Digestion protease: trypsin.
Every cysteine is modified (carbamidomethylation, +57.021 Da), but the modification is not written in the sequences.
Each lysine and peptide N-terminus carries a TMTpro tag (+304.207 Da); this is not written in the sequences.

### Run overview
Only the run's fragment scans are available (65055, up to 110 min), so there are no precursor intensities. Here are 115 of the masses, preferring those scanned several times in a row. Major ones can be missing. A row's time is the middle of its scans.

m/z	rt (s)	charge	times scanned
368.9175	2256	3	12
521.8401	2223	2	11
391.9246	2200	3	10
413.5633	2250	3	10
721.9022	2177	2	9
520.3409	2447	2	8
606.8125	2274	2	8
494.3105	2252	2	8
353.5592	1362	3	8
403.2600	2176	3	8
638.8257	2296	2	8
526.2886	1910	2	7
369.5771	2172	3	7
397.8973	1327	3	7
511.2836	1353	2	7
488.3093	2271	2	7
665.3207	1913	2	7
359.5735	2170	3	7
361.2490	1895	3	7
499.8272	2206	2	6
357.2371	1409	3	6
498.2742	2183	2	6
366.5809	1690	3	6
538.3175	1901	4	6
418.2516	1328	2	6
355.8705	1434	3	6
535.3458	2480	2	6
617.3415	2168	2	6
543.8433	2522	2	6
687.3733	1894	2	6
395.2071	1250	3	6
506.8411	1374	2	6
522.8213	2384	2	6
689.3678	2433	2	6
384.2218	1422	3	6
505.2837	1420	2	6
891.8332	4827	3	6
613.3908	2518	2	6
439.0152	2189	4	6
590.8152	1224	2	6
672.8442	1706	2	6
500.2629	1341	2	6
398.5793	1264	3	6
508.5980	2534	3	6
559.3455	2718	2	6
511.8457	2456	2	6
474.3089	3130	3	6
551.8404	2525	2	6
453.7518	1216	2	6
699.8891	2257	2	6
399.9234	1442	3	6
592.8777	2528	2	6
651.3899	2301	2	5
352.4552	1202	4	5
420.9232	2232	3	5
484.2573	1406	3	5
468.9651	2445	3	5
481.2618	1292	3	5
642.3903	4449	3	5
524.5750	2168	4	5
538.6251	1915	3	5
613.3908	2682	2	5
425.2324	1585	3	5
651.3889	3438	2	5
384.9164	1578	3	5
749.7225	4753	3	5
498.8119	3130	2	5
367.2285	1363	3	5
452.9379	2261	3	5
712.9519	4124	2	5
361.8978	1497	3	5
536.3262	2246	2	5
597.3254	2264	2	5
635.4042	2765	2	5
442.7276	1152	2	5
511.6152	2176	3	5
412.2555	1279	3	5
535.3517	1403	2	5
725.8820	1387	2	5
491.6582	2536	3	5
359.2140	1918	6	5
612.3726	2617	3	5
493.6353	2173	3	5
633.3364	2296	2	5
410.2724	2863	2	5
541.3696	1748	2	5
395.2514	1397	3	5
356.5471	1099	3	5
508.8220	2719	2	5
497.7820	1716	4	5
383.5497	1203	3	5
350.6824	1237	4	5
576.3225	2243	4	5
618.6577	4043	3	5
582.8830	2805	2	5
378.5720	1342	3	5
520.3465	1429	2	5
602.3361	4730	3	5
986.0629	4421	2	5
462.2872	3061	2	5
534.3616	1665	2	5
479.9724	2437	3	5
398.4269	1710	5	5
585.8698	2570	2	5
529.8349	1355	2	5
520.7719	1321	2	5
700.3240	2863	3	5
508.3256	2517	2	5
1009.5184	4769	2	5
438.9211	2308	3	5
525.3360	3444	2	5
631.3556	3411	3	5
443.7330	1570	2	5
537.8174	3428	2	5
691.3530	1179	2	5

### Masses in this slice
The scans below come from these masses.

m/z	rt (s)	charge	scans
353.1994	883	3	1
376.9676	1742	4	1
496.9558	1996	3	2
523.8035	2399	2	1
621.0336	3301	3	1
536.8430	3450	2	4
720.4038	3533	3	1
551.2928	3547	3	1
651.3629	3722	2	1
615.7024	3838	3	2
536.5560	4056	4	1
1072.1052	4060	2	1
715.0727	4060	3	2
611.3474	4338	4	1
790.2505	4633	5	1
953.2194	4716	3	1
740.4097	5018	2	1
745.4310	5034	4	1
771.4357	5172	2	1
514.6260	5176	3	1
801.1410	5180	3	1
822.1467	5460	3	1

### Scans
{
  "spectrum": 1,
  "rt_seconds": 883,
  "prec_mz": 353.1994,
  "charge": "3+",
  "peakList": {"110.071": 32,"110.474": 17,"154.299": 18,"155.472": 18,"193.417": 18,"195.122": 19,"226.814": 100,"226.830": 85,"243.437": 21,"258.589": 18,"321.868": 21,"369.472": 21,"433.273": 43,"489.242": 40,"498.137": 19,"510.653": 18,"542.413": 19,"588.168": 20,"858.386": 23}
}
Interpreted peaks: none made
Interpretation: none found

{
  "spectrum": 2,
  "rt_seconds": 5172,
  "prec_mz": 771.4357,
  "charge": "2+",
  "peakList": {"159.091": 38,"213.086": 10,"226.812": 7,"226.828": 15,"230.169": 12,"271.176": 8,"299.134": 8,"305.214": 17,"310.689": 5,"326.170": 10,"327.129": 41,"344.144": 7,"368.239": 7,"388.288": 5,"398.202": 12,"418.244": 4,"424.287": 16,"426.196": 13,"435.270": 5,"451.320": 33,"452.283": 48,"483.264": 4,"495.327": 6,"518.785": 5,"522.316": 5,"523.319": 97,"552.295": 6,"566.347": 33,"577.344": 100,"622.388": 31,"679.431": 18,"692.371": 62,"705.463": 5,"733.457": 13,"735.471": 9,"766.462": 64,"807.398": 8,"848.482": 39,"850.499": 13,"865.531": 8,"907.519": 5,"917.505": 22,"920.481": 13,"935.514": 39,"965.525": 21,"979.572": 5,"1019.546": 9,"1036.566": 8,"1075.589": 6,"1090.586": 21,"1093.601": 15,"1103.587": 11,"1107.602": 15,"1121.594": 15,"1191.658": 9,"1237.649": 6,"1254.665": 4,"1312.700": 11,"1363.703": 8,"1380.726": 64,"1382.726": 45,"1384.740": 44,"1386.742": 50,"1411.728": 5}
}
Interpreted peaks: y3 (435.270); y5 (577.344); y6 (692.371); y7 (807.398); y8 (920.481); y9 (1019.546); y10 (1090.586); b1 (452.283); b2 (523.319); b3 (622.388); b4 (735.471); b5 (850.499); b6 (965.525); b7 (1036.566); b8 (1107.602); b9 (1254.665); y2-NH3 (271.176); y3-NH3 (418.244); a1 (424.287); a2 (495.327); IDD internal (344.144); cleaved tag (305.214)
Interpretation: FAVIDDAAFLR [99%]

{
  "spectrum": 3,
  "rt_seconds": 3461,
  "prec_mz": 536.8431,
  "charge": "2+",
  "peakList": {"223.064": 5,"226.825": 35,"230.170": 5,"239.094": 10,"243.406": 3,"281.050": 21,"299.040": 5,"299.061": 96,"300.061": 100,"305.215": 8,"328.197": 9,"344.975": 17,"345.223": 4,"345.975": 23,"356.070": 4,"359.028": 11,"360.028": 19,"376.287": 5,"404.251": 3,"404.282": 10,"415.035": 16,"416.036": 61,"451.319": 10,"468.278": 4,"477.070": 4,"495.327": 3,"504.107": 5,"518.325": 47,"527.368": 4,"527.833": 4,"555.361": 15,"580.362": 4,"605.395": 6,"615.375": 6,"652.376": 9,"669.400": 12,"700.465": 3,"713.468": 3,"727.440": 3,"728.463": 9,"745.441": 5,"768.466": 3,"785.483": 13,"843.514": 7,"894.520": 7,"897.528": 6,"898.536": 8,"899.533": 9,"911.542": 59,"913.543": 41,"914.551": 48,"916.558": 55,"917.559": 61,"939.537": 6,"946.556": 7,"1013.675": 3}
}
Interpreted peaks: y3 (345.223); y5 (555.361); y6 (669.400); b1 (404.282); b2 (518.325); b3 (615.375); b4 (728.463); b5 (785.483); y3-NH3 (328.197); y6-NH3 (652.376); a1 (376.287); a4 (700.465); p-H2O^2+ (527.833); cleaved tag (305.215)
Interpretation: VNPIGLR [98%]

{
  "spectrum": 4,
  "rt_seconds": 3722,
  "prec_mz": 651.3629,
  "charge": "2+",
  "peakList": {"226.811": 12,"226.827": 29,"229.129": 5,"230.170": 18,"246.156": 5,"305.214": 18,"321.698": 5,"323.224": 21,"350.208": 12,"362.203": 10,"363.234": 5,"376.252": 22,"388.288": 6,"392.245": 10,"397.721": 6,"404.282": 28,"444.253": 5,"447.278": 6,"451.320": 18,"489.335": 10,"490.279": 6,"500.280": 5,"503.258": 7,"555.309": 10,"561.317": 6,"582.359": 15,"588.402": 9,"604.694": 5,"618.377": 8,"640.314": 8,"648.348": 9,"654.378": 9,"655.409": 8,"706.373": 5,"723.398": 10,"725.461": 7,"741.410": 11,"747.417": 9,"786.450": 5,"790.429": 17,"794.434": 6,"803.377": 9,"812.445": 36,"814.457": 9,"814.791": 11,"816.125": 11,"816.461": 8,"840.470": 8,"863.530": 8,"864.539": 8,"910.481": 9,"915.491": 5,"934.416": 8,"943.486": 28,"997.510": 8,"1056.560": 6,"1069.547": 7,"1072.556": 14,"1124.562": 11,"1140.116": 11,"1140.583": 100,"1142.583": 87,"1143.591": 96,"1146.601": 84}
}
Interpreted peaks: y2 (246.156); y4 (490.279); y5 (561.317); y6 (648.348); y7 (747.417); y8 (910.481); b1 (392.245); b2 (555.309); b3 (654.378); b4 (741.410); b5 (812.445); b6 (943.486); y2-NH3 (229.129); b4-H2O (723.398); b5-H2O (794.434); a6 (915.491); cleaved tag (305.214)
Interpretation: SYVSAMIAR [99%]

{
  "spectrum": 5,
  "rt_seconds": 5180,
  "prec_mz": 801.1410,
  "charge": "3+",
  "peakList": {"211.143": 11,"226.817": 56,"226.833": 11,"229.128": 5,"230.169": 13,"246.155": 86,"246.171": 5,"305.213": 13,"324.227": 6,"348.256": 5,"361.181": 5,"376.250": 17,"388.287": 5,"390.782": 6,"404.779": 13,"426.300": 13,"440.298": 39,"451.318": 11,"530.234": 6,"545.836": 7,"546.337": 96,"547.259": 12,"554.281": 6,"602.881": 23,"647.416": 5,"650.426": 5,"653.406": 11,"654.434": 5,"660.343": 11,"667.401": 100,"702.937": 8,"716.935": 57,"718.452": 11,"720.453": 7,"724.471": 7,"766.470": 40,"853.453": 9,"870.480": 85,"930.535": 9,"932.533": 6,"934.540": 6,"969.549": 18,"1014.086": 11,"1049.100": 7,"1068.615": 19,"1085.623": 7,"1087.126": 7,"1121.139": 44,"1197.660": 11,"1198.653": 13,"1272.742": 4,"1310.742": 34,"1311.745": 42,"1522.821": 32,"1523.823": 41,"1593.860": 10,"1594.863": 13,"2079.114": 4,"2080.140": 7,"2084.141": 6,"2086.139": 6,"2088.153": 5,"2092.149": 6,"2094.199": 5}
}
Interpreted peaks: y2 (246.155); y3 (361.181); y4 (547.259); y5 (660.343); y7 (870.480); y8 (969.549); y9 (1068.615); y10 (1197.660); y11 (1310.742); y13 (1522.821); y14 (1593.860); b1 (376.250); b2^2+ (404.779); b3^2+ (440.298); b5^2+ (546.337); b6^2+ (602.881); b7^2+ (667.401); b8^2+ (716.935); b9^2+ (766.470); y2-NH3 (229.128); y4-NH3 (530.234); y7-NH3 (853.453); a1 (348.256); PL internal (211.143); PLI internal (324.227); PDIEV internal (554.281); cleaved tag (305.213); y10 13C (1198.653); y11 13C (1311.745); y13 13C (1523.823); y14 13C (1594.863)
Interpretation: AKAPDIEVVPLIWDAR [99%]

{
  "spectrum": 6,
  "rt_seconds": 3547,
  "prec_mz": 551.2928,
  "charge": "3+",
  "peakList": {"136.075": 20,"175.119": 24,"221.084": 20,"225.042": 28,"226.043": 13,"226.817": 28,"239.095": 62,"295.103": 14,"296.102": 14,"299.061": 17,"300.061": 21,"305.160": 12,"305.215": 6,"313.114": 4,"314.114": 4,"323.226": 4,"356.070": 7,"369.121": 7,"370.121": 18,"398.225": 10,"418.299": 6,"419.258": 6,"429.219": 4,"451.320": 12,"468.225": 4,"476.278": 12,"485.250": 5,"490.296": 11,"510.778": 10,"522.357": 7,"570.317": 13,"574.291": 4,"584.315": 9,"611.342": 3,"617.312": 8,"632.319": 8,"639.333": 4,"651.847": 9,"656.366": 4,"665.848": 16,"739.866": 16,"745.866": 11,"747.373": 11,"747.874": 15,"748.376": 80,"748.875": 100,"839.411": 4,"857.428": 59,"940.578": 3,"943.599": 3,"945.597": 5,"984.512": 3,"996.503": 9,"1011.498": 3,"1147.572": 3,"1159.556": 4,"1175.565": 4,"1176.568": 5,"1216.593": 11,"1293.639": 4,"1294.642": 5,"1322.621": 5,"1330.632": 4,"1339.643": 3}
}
Interpreted peaks: y1 (175.119); y3 (485.250); y4 (632.319); y6 (857.428); y6^2+ (429.219); y9^2+ (617.312); b1 (419.258); b2 (476.278); b4^2+ (398.225); b6^2+ (510.778); b7^2+ (584.315); b8^2+ (665.848); y2-NH3 (305.160); y3-NH3 (468.225); y7-NH3 (996.503); y8-NH3 (1159.556); y9-NH3 (1216.593); a3 (611.342); immonium Y (136.075); cleaved tag (305.215)
Interpretation: NGYRPQFYFR [99%]

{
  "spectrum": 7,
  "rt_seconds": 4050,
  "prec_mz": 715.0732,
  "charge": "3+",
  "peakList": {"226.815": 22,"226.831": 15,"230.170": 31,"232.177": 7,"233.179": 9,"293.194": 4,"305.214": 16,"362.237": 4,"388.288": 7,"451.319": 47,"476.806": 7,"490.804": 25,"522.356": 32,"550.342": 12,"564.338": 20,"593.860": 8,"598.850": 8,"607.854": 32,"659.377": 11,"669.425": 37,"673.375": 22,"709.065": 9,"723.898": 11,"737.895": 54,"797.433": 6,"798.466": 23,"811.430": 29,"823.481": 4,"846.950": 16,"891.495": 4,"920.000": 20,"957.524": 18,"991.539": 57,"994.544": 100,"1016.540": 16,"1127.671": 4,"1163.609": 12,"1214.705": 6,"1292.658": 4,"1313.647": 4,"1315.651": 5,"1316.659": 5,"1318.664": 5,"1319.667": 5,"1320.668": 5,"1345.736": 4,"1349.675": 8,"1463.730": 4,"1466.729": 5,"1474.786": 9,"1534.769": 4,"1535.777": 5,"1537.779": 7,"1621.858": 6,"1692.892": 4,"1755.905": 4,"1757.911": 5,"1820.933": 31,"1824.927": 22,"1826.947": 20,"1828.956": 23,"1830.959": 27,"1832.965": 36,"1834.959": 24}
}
Interpreted peaks: y1 (451.319); y2 (522.356); y3 (669.425); y4 (798.466); y6 (1016.540); y7 (1163.609); y8 (1292.658); y9 (1349.675); y10^2+ (891.495); b1 (362.237); b4^2+ (490.804); b5 (1127.671); b5^2+ (564.338); b6 (1214.705); b6^2+ (607.854); b7 (1345.736); b7^2+ (673.375); b8 (1474.786); b8^2+ (737.895); b9 (1621.858); b9^2+ (811.430); b10 (1692.892); b10^2+ (846.950); b6-H2O^2+ (598.850); p-H2O^3+ (709.065); cleaved tag (305.214)
Interpretation: GKGEFSMEFAK [99%]

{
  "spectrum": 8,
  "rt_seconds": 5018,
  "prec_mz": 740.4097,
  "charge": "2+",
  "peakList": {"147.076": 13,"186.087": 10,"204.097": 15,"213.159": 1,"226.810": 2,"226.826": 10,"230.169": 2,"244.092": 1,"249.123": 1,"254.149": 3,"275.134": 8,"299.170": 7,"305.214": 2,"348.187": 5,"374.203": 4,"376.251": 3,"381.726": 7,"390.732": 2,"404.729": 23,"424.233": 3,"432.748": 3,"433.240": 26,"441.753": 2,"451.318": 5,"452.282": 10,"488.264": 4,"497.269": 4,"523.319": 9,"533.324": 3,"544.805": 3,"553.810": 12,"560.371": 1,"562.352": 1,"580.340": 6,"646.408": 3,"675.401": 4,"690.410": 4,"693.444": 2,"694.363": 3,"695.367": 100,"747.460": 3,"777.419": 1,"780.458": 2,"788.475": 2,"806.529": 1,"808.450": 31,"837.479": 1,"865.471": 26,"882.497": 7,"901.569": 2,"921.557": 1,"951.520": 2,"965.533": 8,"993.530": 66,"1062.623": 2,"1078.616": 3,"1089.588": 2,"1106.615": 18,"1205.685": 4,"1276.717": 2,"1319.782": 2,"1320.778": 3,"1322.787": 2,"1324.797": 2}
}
Interpreted peaks: y1 (147.076); y2 (204.097); y3 (275.134); y4 (374.203); b1 (452.282); b2 (523.319); b3 (580.340); b4 (695.367); b5 (808.450); b6 (865.471); b7 (993.530); b8 (1106.615); b9 (1205.685); b10 (1276.717); y2-H2O (186.087); b8-NH3 (1089.588); a5 (780.458); a6 (837.479); a7 (965.533); a8 (1078.616); LV internal (213.159); AGD internal (244.092); LGQ internal (299.170); cleaved tag (305.214)
Interpretation: FAGDLGQLVAGQ [99%]

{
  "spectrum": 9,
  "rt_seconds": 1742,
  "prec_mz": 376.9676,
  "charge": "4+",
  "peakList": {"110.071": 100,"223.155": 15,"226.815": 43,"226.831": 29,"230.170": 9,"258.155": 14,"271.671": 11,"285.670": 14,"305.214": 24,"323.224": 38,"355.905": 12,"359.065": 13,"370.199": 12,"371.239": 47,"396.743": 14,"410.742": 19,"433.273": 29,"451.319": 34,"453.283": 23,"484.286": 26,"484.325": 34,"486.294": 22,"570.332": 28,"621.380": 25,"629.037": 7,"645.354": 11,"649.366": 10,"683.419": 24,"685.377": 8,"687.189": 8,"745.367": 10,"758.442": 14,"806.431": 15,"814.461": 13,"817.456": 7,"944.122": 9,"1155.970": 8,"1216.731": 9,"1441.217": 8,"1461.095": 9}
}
Interpreted peaks: y5 (685.377); b1 (433.273); b2 (570.332); b2^2+ (285.670); b3 (683.419); b4^2+ (410.742); y2-CH4SO (258.155); y3-CH4SO (371.239); y4-CH4SO (484.325); y5-CH4SO (621.380); y6-CH4SO (758.442); immonium H (110.071); cleaved tag (305.214)
Interpretation: QHIHHLIM(+15.99)R [95%]

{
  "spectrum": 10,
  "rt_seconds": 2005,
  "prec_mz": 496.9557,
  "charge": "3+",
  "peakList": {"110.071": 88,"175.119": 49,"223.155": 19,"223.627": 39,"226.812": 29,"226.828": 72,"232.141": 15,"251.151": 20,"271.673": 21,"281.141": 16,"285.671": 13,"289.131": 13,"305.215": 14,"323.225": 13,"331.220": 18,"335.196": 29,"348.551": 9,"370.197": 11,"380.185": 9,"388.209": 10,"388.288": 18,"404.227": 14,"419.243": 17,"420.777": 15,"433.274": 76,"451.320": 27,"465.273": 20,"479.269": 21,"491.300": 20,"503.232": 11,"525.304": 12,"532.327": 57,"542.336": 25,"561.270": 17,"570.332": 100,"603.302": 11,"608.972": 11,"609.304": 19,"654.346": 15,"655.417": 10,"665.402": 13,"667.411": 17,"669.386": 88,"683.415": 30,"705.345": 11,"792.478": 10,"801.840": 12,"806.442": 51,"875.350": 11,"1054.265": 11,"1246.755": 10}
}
Compared with scan 9, this peptide measures about 16.00 Da lighter. The peaks in common include scan 9's b1, b2, b2^2+ and b3. Moved by the same mass: scan 9's y5 to 669.386.
Interpreted peaks: y1 (175.119); y3 (419.243); y4 (532.327); y5 (669.386); y5^2+ (335.196); y6 (806.442); b1 (433.274); b2 (570.332); b2^2+ (285.671); b3 (683.415); b5^2+ (479.269); y2-NH3 (289.131); b3-H2O (665.402); a2 (542.336); a3 (655.417); HI-CO internal (223.155); HI internal (251.151); HIH internal (388.209); immonium H (110.071); cleaved tag (305.215)
Interpretation: QHIHHLIMR [99%]

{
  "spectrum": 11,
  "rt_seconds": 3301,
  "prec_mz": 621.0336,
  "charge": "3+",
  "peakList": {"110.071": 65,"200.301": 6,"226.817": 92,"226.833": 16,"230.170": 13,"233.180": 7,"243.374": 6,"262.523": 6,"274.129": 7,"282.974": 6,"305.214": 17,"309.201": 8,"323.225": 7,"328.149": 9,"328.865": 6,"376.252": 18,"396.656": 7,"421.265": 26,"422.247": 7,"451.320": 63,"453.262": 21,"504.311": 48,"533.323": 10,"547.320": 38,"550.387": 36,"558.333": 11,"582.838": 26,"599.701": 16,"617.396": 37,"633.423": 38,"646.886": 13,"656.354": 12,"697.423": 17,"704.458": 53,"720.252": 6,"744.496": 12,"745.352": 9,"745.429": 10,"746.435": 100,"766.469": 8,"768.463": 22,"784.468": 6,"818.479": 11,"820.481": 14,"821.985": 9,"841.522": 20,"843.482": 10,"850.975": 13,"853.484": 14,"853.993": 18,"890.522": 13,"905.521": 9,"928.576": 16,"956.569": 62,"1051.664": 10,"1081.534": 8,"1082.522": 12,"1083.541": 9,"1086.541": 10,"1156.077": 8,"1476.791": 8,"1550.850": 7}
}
Interpreted peaks: y1 (451.320); y2 (550.387); y3 (697.423); y4 (768.463); y5 (905.521); y5^2+ (453.262); y7^2+ (558.333); b1 (376.252); b2 (504.311); b3 (617.396); b4 (746.435); b5 (843.482); b6 (956.569); b7^2+ (547.320); b8^2+ (582.838); b9^2+ (656.354); y3-CH4SO (633.423); y4-CH4SO (704.458); y5-CH4SO (841.522); y5-CH4SO^2+ (421.265); y7-CH4SO (1051.664); a6 (928.576); p-CH4SO^3+ (599.701); immonium H (110.071); cleaved tag (305.214)
Interpretation: AQIEPLHAM(+15.99)VK [99%]

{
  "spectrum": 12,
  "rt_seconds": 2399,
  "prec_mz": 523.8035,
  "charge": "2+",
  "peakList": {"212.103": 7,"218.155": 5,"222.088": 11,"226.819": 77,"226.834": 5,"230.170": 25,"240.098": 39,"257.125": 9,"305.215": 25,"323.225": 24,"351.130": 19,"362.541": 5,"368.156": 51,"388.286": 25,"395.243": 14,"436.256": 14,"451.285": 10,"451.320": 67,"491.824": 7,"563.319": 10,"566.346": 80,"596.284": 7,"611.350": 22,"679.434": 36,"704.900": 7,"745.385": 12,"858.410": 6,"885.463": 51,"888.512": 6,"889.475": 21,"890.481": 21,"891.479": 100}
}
Interpreted peaks: none made
Interpretation: unassigned

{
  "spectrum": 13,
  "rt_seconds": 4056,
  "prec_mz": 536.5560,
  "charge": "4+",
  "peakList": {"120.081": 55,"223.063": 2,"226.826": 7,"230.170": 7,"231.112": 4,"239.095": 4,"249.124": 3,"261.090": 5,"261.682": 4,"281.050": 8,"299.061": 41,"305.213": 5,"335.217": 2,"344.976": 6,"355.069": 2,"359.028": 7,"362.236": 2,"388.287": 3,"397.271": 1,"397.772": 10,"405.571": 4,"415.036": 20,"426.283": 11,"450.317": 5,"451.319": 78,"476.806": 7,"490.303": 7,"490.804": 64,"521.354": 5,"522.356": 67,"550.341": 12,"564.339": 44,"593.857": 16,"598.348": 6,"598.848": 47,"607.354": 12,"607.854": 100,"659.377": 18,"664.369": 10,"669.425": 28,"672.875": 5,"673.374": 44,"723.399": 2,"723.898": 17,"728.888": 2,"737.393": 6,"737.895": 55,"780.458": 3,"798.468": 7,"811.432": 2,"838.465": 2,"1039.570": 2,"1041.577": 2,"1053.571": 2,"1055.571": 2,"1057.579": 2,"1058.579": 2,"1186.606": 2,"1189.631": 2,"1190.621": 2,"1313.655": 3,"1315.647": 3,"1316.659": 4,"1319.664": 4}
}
Same neutral mass as scan 7, in a different charge state and at about the same time. The peaks in common include scan 7's b6^2+, b7^2+, b8^2+, b9^2+, y1, y2, y3 and y4.
Interpreted peaks: y1 (451.319); y2 (522.356); y2^2+ (261.682); y3 (669.425); y3^2+ (335.217); y4 (798.468); b1 (362.236); b2^2+ (397.772); b3^2+ (426.283); b4^2+ (490.804); b5^2+ (564.339); b6^2+ (607.854); b7^2+ (673.374); b8^2+ (737.895); b9^2+ (811.432); y4-H2O (780.458); b6-H2O^2+ (598.848); b7-H2O^2+ (664.369); b8-H2O^2+ (728.888); ME internal (261.090); immonium F (120.081); cleaved tag (305.213)
Interpretation: GKGEFSMEFAK [99%]

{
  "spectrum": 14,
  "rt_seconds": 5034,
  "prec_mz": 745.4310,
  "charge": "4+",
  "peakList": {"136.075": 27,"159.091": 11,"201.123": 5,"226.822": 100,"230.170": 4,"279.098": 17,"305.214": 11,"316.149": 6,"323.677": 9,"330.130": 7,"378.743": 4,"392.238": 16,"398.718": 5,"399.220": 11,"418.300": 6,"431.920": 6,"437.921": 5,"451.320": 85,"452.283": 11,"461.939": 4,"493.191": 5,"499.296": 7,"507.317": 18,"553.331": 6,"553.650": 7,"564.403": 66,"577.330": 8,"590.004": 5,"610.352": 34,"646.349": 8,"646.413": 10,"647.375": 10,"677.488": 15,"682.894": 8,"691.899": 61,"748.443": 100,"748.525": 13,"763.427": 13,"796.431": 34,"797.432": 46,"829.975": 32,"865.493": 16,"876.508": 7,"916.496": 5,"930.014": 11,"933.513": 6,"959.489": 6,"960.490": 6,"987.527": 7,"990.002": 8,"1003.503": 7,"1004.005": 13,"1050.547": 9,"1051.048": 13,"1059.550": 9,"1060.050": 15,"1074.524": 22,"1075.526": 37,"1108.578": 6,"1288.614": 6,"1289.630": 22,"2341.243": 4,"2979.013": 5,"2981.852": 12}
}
Interpreted peaks: y1 (451.320); y2 (564.403); y3 (677.488); y4 (748.525); b3^2+ (507.317); b7^2+ (691.899); b8^2+ (748.443); b9^2+ (829.975); b10^2+ (865.493); b11^2+ (930.014); b12^2+ (987.527); b14^2+ (1059.550); b6-H2O^2+ (647.375); b7-H2O^2+ (682.894); b14-H2O^2+ (1050.547); b14-NH3^2+ (1051.048); immonium Y (136.075); cleaved tag (305.214); b14^2+ 13C (1060.050)
Interpretation: KFEPNSALYAEDSGLALLK [99%]

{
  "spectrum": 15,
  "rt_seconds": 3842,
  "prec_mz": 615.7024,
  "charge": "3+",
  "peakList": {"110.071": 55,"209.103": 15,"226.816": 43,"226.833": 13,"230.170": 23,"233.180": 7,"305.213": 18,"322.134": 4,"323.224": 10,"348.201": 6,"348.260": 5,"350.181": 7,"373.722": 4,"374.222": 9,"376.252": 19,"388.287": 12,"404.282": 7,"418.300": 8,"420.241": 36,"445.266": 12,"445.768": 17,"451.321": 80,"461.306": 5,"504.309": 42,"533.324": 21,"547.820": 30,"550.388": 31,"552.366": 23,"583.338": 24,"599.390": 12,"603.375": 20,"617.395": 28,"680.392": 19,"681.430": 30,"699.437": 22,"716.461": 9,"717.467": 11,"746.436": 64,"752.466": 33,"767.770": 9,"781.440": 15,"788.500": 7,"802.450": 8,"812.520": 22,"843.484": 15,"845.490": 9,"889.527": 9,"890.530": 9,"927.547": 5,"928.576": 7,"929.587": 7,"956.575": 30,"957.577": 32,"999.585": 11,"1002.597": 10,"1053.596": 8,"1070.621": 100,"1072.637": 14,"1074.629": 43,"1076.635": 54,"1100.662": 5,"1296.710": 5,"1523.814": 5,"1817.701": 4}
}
Compared with scan 11, the neutral mass is about 15.99 Da lighter. Recurring here: scan 11's b1, b2, b3, b4, b5, b6, y1 and y2. Shifted by that mass, divided by the ion's charge: scan 11's y3 to 681.430, y4 to 752.466, y5 to 889.527, y5^2+ to 445.266.
Interpreted peaks: y1 (451.321); y2 (550.388); y3 (681.430); y4 (752.466); y5 (889.527); y5^2+ (445.266); b1 (376.252); b2 (504.309); b3 (617.395); b4 (746.436); b5 (843.484); b6 (956.575); a1 (348.260); a6 (928.576); PLH internal (348.201); immonium H (110.071); cleaved tag (305.213); y5 13C (890.530); a6 13C (929.587); b6 13C (957.577)
Interpretation: AQIEPLHAMVK [99%]

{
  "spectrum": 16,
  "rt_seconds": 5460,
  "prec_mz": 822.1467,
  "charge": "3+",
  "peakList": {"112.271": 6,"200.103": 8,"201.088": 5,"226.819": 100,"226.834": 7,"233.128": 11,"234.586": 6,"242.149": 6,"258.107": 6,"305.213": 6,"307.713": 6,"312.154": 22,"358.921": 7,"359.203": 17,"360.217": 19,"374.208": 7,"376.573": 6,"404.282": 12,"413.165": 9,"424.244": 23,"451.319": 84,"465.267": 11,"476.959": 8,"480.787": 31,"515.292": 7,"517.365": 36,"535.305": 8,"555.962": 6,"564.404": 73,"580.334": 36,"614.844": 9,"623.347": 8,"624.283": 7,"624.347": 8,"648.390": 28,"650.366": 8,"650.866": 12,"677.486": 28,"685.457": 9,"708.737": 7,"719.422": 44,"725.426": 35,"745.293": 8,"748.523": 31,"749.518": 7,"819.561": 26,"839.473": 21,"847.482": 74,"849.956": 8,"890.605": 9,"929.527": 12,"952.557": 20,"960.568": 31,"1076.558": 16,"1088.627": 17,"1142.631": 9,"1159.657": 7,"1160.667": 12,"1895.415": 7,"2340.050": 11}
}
Interpreted peaks: y1 (451.319); y2 (564.404); y3 (677.486); y4 (748.523); y5 (819.561); y6 (890.605); b2 (535.305); b3 (648.390); b4 (719.422); b5 (847.482); b6 (960.568); b7 (1088.627); b8 (1159.657); b8-NH3 (1142.631); AQ internal (200.103); AE internal (201.088); QL internal (242.149); EQ internal (258.107); cleaved tag (305.213)
Interpretation: TELAQLQASAEQAAALLK [99%]
Probably co-isolated: VLPAEDMPYLADGTPVDM(+15.99)VLNPLGVPSR [z=4] - y3 (359.203); y5 (515.292); b2 (517.365); b4 (685.457); y7 (725.426); y8 (839.473); b6 (929.527); y9 (952.557)

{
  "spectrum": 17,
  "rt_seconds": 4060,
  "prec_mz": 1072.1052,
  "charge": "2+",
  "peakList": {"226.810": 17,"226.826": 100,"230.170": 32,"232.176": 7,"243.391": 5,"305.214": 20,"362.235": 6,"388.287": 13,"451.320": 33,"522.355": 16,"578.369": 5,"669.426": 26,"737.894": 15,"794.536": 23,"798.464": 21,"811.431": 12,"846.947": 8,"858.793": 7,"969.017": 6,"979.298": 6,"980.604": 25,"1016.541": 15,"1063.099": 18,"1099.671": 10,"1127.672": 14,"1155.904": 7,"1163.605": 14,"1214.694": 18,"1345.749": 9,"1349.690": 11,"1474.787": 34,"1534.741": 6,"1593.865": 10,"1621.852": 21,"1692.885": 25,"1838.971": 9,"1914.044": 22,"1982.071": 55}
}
Same neutral mass as scan 13, in a different charge state and at about the same time. Recurring here: scan 13's b1, b8^2+, b9^2+, y1, y2, y3 and y4.
Interpreted peaks: y1 (451.320); y2 (522.355); y3 (669.426); y4 (798.464); y6 (1016.541); y7 (1163.605); y9 (1349.690); b1 (362.235); b2 (794.536); b4 (980.604); b5 (1127.672); b6 (1214.694); b7 (1345.749); b8 (1474.787); b8^2+ (737.894); b9 (1621.852); b9^2+ (811.431); b10 (1692.885); b10^2+ (846.947); a5 (1099.671); a9 (1593.865); p-H2O^2+ (1063.099); cleaved tag (305.214)
Interpretation: GKGEFSMEFAK [99%]

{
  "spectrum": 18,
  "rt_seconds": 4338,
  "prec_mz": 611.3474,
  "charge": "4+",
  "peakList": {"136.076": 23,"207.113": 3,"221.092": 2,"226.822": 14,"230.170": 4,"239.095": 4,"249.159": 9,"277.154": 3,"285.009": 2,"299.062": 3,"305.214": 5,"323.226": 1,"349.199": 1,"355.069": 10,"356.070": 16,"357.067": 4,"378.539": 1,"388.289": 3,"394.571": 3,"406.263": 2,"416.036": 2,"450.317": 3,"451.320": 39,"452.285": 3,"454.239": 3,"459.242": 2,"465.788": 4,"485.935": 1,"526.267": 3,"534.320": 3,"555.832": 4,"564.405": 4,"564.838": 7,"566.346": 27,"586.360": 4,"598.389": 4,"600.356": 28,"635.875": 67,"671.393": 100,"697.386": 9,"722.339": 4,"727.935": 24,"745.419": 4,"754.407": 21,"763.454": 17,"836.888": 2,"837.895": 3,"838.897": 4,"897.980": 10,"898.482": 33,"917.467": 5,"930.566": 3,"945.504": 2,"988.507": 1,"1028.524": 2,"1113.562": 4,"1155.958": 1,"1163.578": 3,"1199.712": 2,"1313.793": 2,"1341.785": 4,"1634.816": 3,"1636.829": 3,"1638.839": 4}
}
Interpreted peaks: y1 (451.320); y2 (566.346); y3 (697.386); y3^2+ (349.199); y4 (754.407); y5 (917.467); y5^2+ (459.242); y6 (988.507); b5 (930.566); b5^2+ (465.788); b7^2+ (564.838); b8 (1199.712); b8^2+ (600.356); b9^2+ (635.875); b10 (1341.785); b10^2+ (671.393); b11^2+ (727.935); b12^2+ (763.454); b7-H2O^2+ (555.832); a10 (1313.793); YG internal (221.092); immonium Y (136.076); cleaved tag (305.214)
Interpretation: RIINEPTAAALAYGMDK [99%]

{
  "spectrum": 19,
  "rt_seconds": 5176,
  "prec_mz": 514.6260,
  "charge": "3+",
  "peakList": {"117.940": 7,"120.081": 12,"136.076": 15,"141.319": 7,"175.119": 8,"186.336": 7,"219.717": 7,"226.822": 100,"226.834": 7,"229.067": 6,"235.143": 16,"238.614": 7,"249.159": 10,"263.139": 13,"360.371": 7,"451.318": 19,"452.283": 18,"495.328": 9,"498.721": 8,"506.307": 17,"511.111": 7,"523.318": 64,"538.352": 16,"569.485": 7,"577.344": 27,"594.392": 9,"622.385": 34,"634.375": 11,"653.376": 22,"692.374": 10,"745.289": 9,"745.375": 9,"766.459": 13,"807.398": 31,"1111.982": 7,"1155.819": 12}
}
Same neutral mass as scan 2, in a different charge state and at about the same time. The peaks in common include that scan's b1, b2, b3, y5, y6 and y7.
Interpreted peaks: y1 (175.119); y4 (506.307); y5 (577.344); y6 (692.374); y7 (807.398); b1 (452.283); b2 (523.318); b3 (622.385); a2 (495.328); a3 (594.392); immonium F (120.081)
Interpretation: FAVIDDAAFLR [99%]

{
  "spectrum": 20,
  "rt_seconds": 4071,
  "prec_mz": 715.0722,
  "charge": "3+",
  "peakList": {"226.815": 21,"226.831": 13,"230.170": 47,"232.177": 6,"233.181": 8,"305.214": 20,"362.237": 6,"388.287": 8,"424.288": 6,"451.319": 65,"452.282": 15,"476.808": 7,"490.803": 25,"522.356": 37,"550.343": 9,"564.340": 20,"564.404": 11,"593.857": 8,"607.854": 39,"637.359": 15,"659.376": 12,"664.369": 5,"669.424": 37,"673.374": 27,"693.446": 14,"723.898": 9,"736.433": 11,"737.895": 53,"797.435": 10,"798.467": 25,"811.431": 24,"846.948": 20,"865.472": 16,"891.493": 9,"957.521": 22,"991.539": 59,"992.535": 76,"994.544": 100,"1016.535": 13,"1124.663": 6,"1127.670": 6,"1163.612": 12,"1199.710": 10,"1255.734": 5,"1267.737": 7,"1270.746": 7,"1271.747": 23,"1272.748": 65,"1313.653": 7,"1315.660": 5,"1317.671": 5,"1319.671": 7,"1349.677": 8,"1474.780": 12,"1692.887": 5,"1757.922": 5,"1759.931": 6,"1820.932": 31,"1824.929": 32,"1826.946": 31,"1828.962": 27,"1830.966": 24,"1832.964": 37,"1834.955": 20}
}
Same neutral mass as scan 13, in a different charge state and at about the same time. Shared peaks include that scan's b6^2+, b7^2+, b8^2+, b9^2+, y1, y2, y3 and y4.
Interpreted peaks: y1 (451.319); y2 (522.356); y3 (669.424); y4 (798.467); y6 (1016.535); y7 (1163.612); y9 (1349.677); y10^2+ (891.493); b1 (362.237); b4^2+ (490.803); b5 (1127.670); b5^2+ (564.340); b6^2+ (607.854); b7^2+ (673.374); b8 (1474.780); b8^2+ (737.895); b9^2+ (811.431); b10 (1692.887); b10^2+ (846.948); b7-H2O^2+ (664.369); cleaved tag (305.214)
Interpretation: GKGEFSMEFAK [99%]
Probably co-isolated: FGQVELK [z=2] - y2 (564.404); b3 (637.359); y3 (693.446); b4 (736.433); b5 (865.472)

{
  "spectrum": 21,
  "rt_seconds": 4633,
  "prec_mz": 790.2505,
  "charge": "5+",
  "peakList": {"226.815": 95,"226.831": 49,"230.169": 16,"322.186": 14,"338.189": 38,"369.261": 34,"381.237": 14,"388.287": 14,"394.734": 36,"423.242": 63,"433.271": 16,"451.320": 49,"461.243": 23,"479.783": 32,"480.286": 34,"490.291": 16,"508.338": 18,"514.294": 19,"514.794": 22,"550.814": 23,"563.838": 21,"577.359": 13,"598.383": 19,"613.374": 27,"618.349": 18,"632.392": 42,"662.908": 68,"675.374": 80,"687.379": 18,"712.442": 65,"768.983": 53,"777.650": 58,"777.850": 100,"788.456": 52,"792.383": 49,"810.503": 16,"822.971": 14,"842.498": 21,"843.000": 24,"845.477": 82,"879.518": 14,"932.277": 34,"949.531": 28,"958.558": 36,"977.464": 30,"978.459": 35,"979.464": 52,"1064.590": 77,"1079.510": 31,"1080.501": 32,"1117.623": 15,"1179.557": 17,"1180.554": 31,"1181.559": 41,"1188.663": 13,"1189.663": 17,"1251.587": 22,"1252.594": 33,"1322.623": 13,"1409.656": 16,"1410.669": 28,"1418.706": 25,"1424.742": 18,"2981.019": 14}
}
Interpreted peaks: y1 (451.320); y2 (598.383); y8^2+ (822.971); y9^2+ (879.518); b1^2+ (369.261); b4^2+ (563.838); b5^2+ (613.374); b6^2+ (662.908); b7^2+ (712.442); b8^2+ (768.983)
Interpretation: KPYEVVVLMHPDATLEEQKDLFK as its M+1 isotope [80%]; or KPYEVVVLMHPDATLEEQ(+0.98)KDLFK [10%]
The 1 Da shift has two readings: isotope or deamidation.

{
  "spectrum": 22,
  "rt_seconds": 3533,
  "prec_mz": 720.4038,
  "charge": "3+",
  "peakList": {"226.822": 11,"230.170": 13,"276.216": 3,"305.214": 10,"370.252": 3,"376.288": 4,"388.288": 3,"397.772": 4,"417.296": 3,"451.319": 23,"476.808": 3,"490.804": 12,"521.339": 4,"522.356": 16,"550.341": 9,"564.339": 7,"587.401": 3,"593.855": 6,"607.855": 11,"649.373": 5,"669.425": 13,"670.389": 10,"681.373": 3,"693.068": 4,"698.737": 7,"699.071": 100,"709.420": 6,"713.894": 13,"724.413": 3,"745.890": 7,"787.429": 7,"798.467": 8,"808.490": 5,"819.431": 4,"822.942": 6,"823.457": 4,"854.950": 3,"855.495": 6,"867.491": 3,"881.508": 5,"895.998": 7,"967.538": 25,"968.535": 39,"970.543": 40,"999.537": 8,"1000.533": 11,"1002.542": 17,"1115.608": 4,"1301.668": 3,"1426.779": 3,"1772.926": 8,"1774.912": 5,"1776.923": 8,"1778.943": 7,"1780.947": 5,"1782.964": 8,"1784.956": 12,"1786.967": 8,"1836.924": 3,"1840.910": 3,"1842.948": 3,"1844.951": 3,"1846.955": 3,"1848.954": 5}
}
Compared with scan 7, the neutral mass is about 15.99 Da heavier. Shared peaks include that scan's b4^2+, b5^2+, b6^2+, y1, y2, y3 and y4. Moved by the same mass, divided by the ion's charge: scan 7's b7^2+ to 681.373, b8^2+ to 745.890, b9^2+ to 819.431, b10^2+ to 854.950.
Interpreted peaks: y1 (451.319); y2 (522.356); y3 (669.425); y4 (798.467); b2^2+ (397.772); b4^2+ (490.804); b5^2+ (564.339); b6^2+ (607.855); b7^2+ (681.373); b8^2+ (745.890); b9^2+ (819.431); b10^2+ (854.950); y5-CH4SO (881.508); y6-CH4SO (968.535); y7-CH4SO (1115.608); y9-CH4SO (1301.668); y10-NH3 (1780.947); b8-CH4SO (1426.779); p-CH4SO^3+ (699.071); cleaved tag (305.214)
Interpretation: GKGEFSM(+15.99)EFAK [99%]

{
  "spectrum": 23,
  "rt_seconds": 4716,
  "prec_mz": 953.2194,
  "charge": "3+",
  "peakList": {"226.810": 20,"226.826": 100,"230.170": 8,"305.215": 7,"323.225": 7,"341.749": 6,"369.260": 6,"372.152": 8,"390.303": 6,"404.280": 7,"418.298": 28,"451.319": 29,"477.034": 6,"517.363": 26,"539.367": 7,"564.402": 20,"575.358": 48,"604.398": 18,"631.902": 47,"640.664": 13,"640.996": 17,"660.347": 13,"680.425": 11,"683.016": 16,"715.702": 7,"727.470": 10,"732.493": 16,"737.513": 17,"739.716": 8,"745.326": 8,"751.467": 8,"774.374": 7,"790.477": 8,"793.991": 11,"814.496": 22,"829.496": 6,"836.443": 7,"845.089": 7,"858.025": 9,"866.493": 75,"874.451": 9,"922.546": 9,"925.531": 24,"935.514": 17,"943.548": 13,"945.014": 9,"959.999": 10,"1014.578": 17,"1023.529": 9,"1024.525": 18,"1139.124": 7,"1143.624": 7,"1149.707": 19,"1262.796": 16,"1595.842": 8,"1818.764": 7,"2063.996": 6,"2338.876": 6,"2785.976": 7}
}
Interpreted peaks: y1 (451.319); y2 (564.402); y3 (727.470); y4 (814.496); y5 (943.548); y6 (1014.578); y7 (1143.624); y11 (1595.842); b1 (737.513); b1^2+ (369.260); b5 (1149.707); b5^2+ (575.358); b6 (1262.796); b6^2+ (631.902); b7^2+ (680.425); b9^2+ (793.991); b10^2+ (858.025); b11^2+ (922.546); y5-H2O (925.531); b15-NH3^2+ (1139.124); NQE internal (372.152); cleaved tag (305.215)
Interpretation: KPLSDIPLNQEAESYLK [99%]

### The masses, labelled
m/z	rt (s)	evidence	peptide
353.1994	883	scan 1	unlabelled
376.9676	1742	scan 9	QHIHHLIM(+15.99)R
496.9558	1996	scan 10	QHIHHLIMR
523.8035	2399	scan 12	unlabelled
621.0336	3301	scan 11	AQIEPLHAM(+15.99)VK
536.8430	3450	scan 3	VNPIGLR
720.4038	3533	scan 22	GKGEFSM(+15.99)EFAK
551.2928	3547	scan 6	NGYRPQFYFR
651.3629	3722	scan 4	SYVSAMIAR
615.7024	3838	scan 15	AQIEPLHAMVK
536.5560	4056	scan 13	GKGEFSMEFAK
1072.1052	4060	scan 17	GKGEFSMEFAK
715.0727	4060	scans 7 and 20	GKGEFSMEFAK
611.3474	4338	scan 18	RIINEPTAAALAYGMDK
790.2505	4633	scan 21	KPYEVVVLMHPDATLEEQKDLFK as its M+1 isotope (uncertain)
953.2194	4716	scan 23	KPLSDIPLNQEAESYLK
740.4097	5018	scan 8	FAGDLGQLVAGQ
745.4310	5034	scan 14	KFEPNSALYAEDSGLALLK
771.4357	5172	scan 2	FAVIDDAAFLR
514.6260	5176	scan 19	FAVIDDAAFLR
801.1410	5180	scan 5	AKAPDIEVVPLIWDAR
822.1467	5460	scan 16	TELAQLQASAEQAAALLK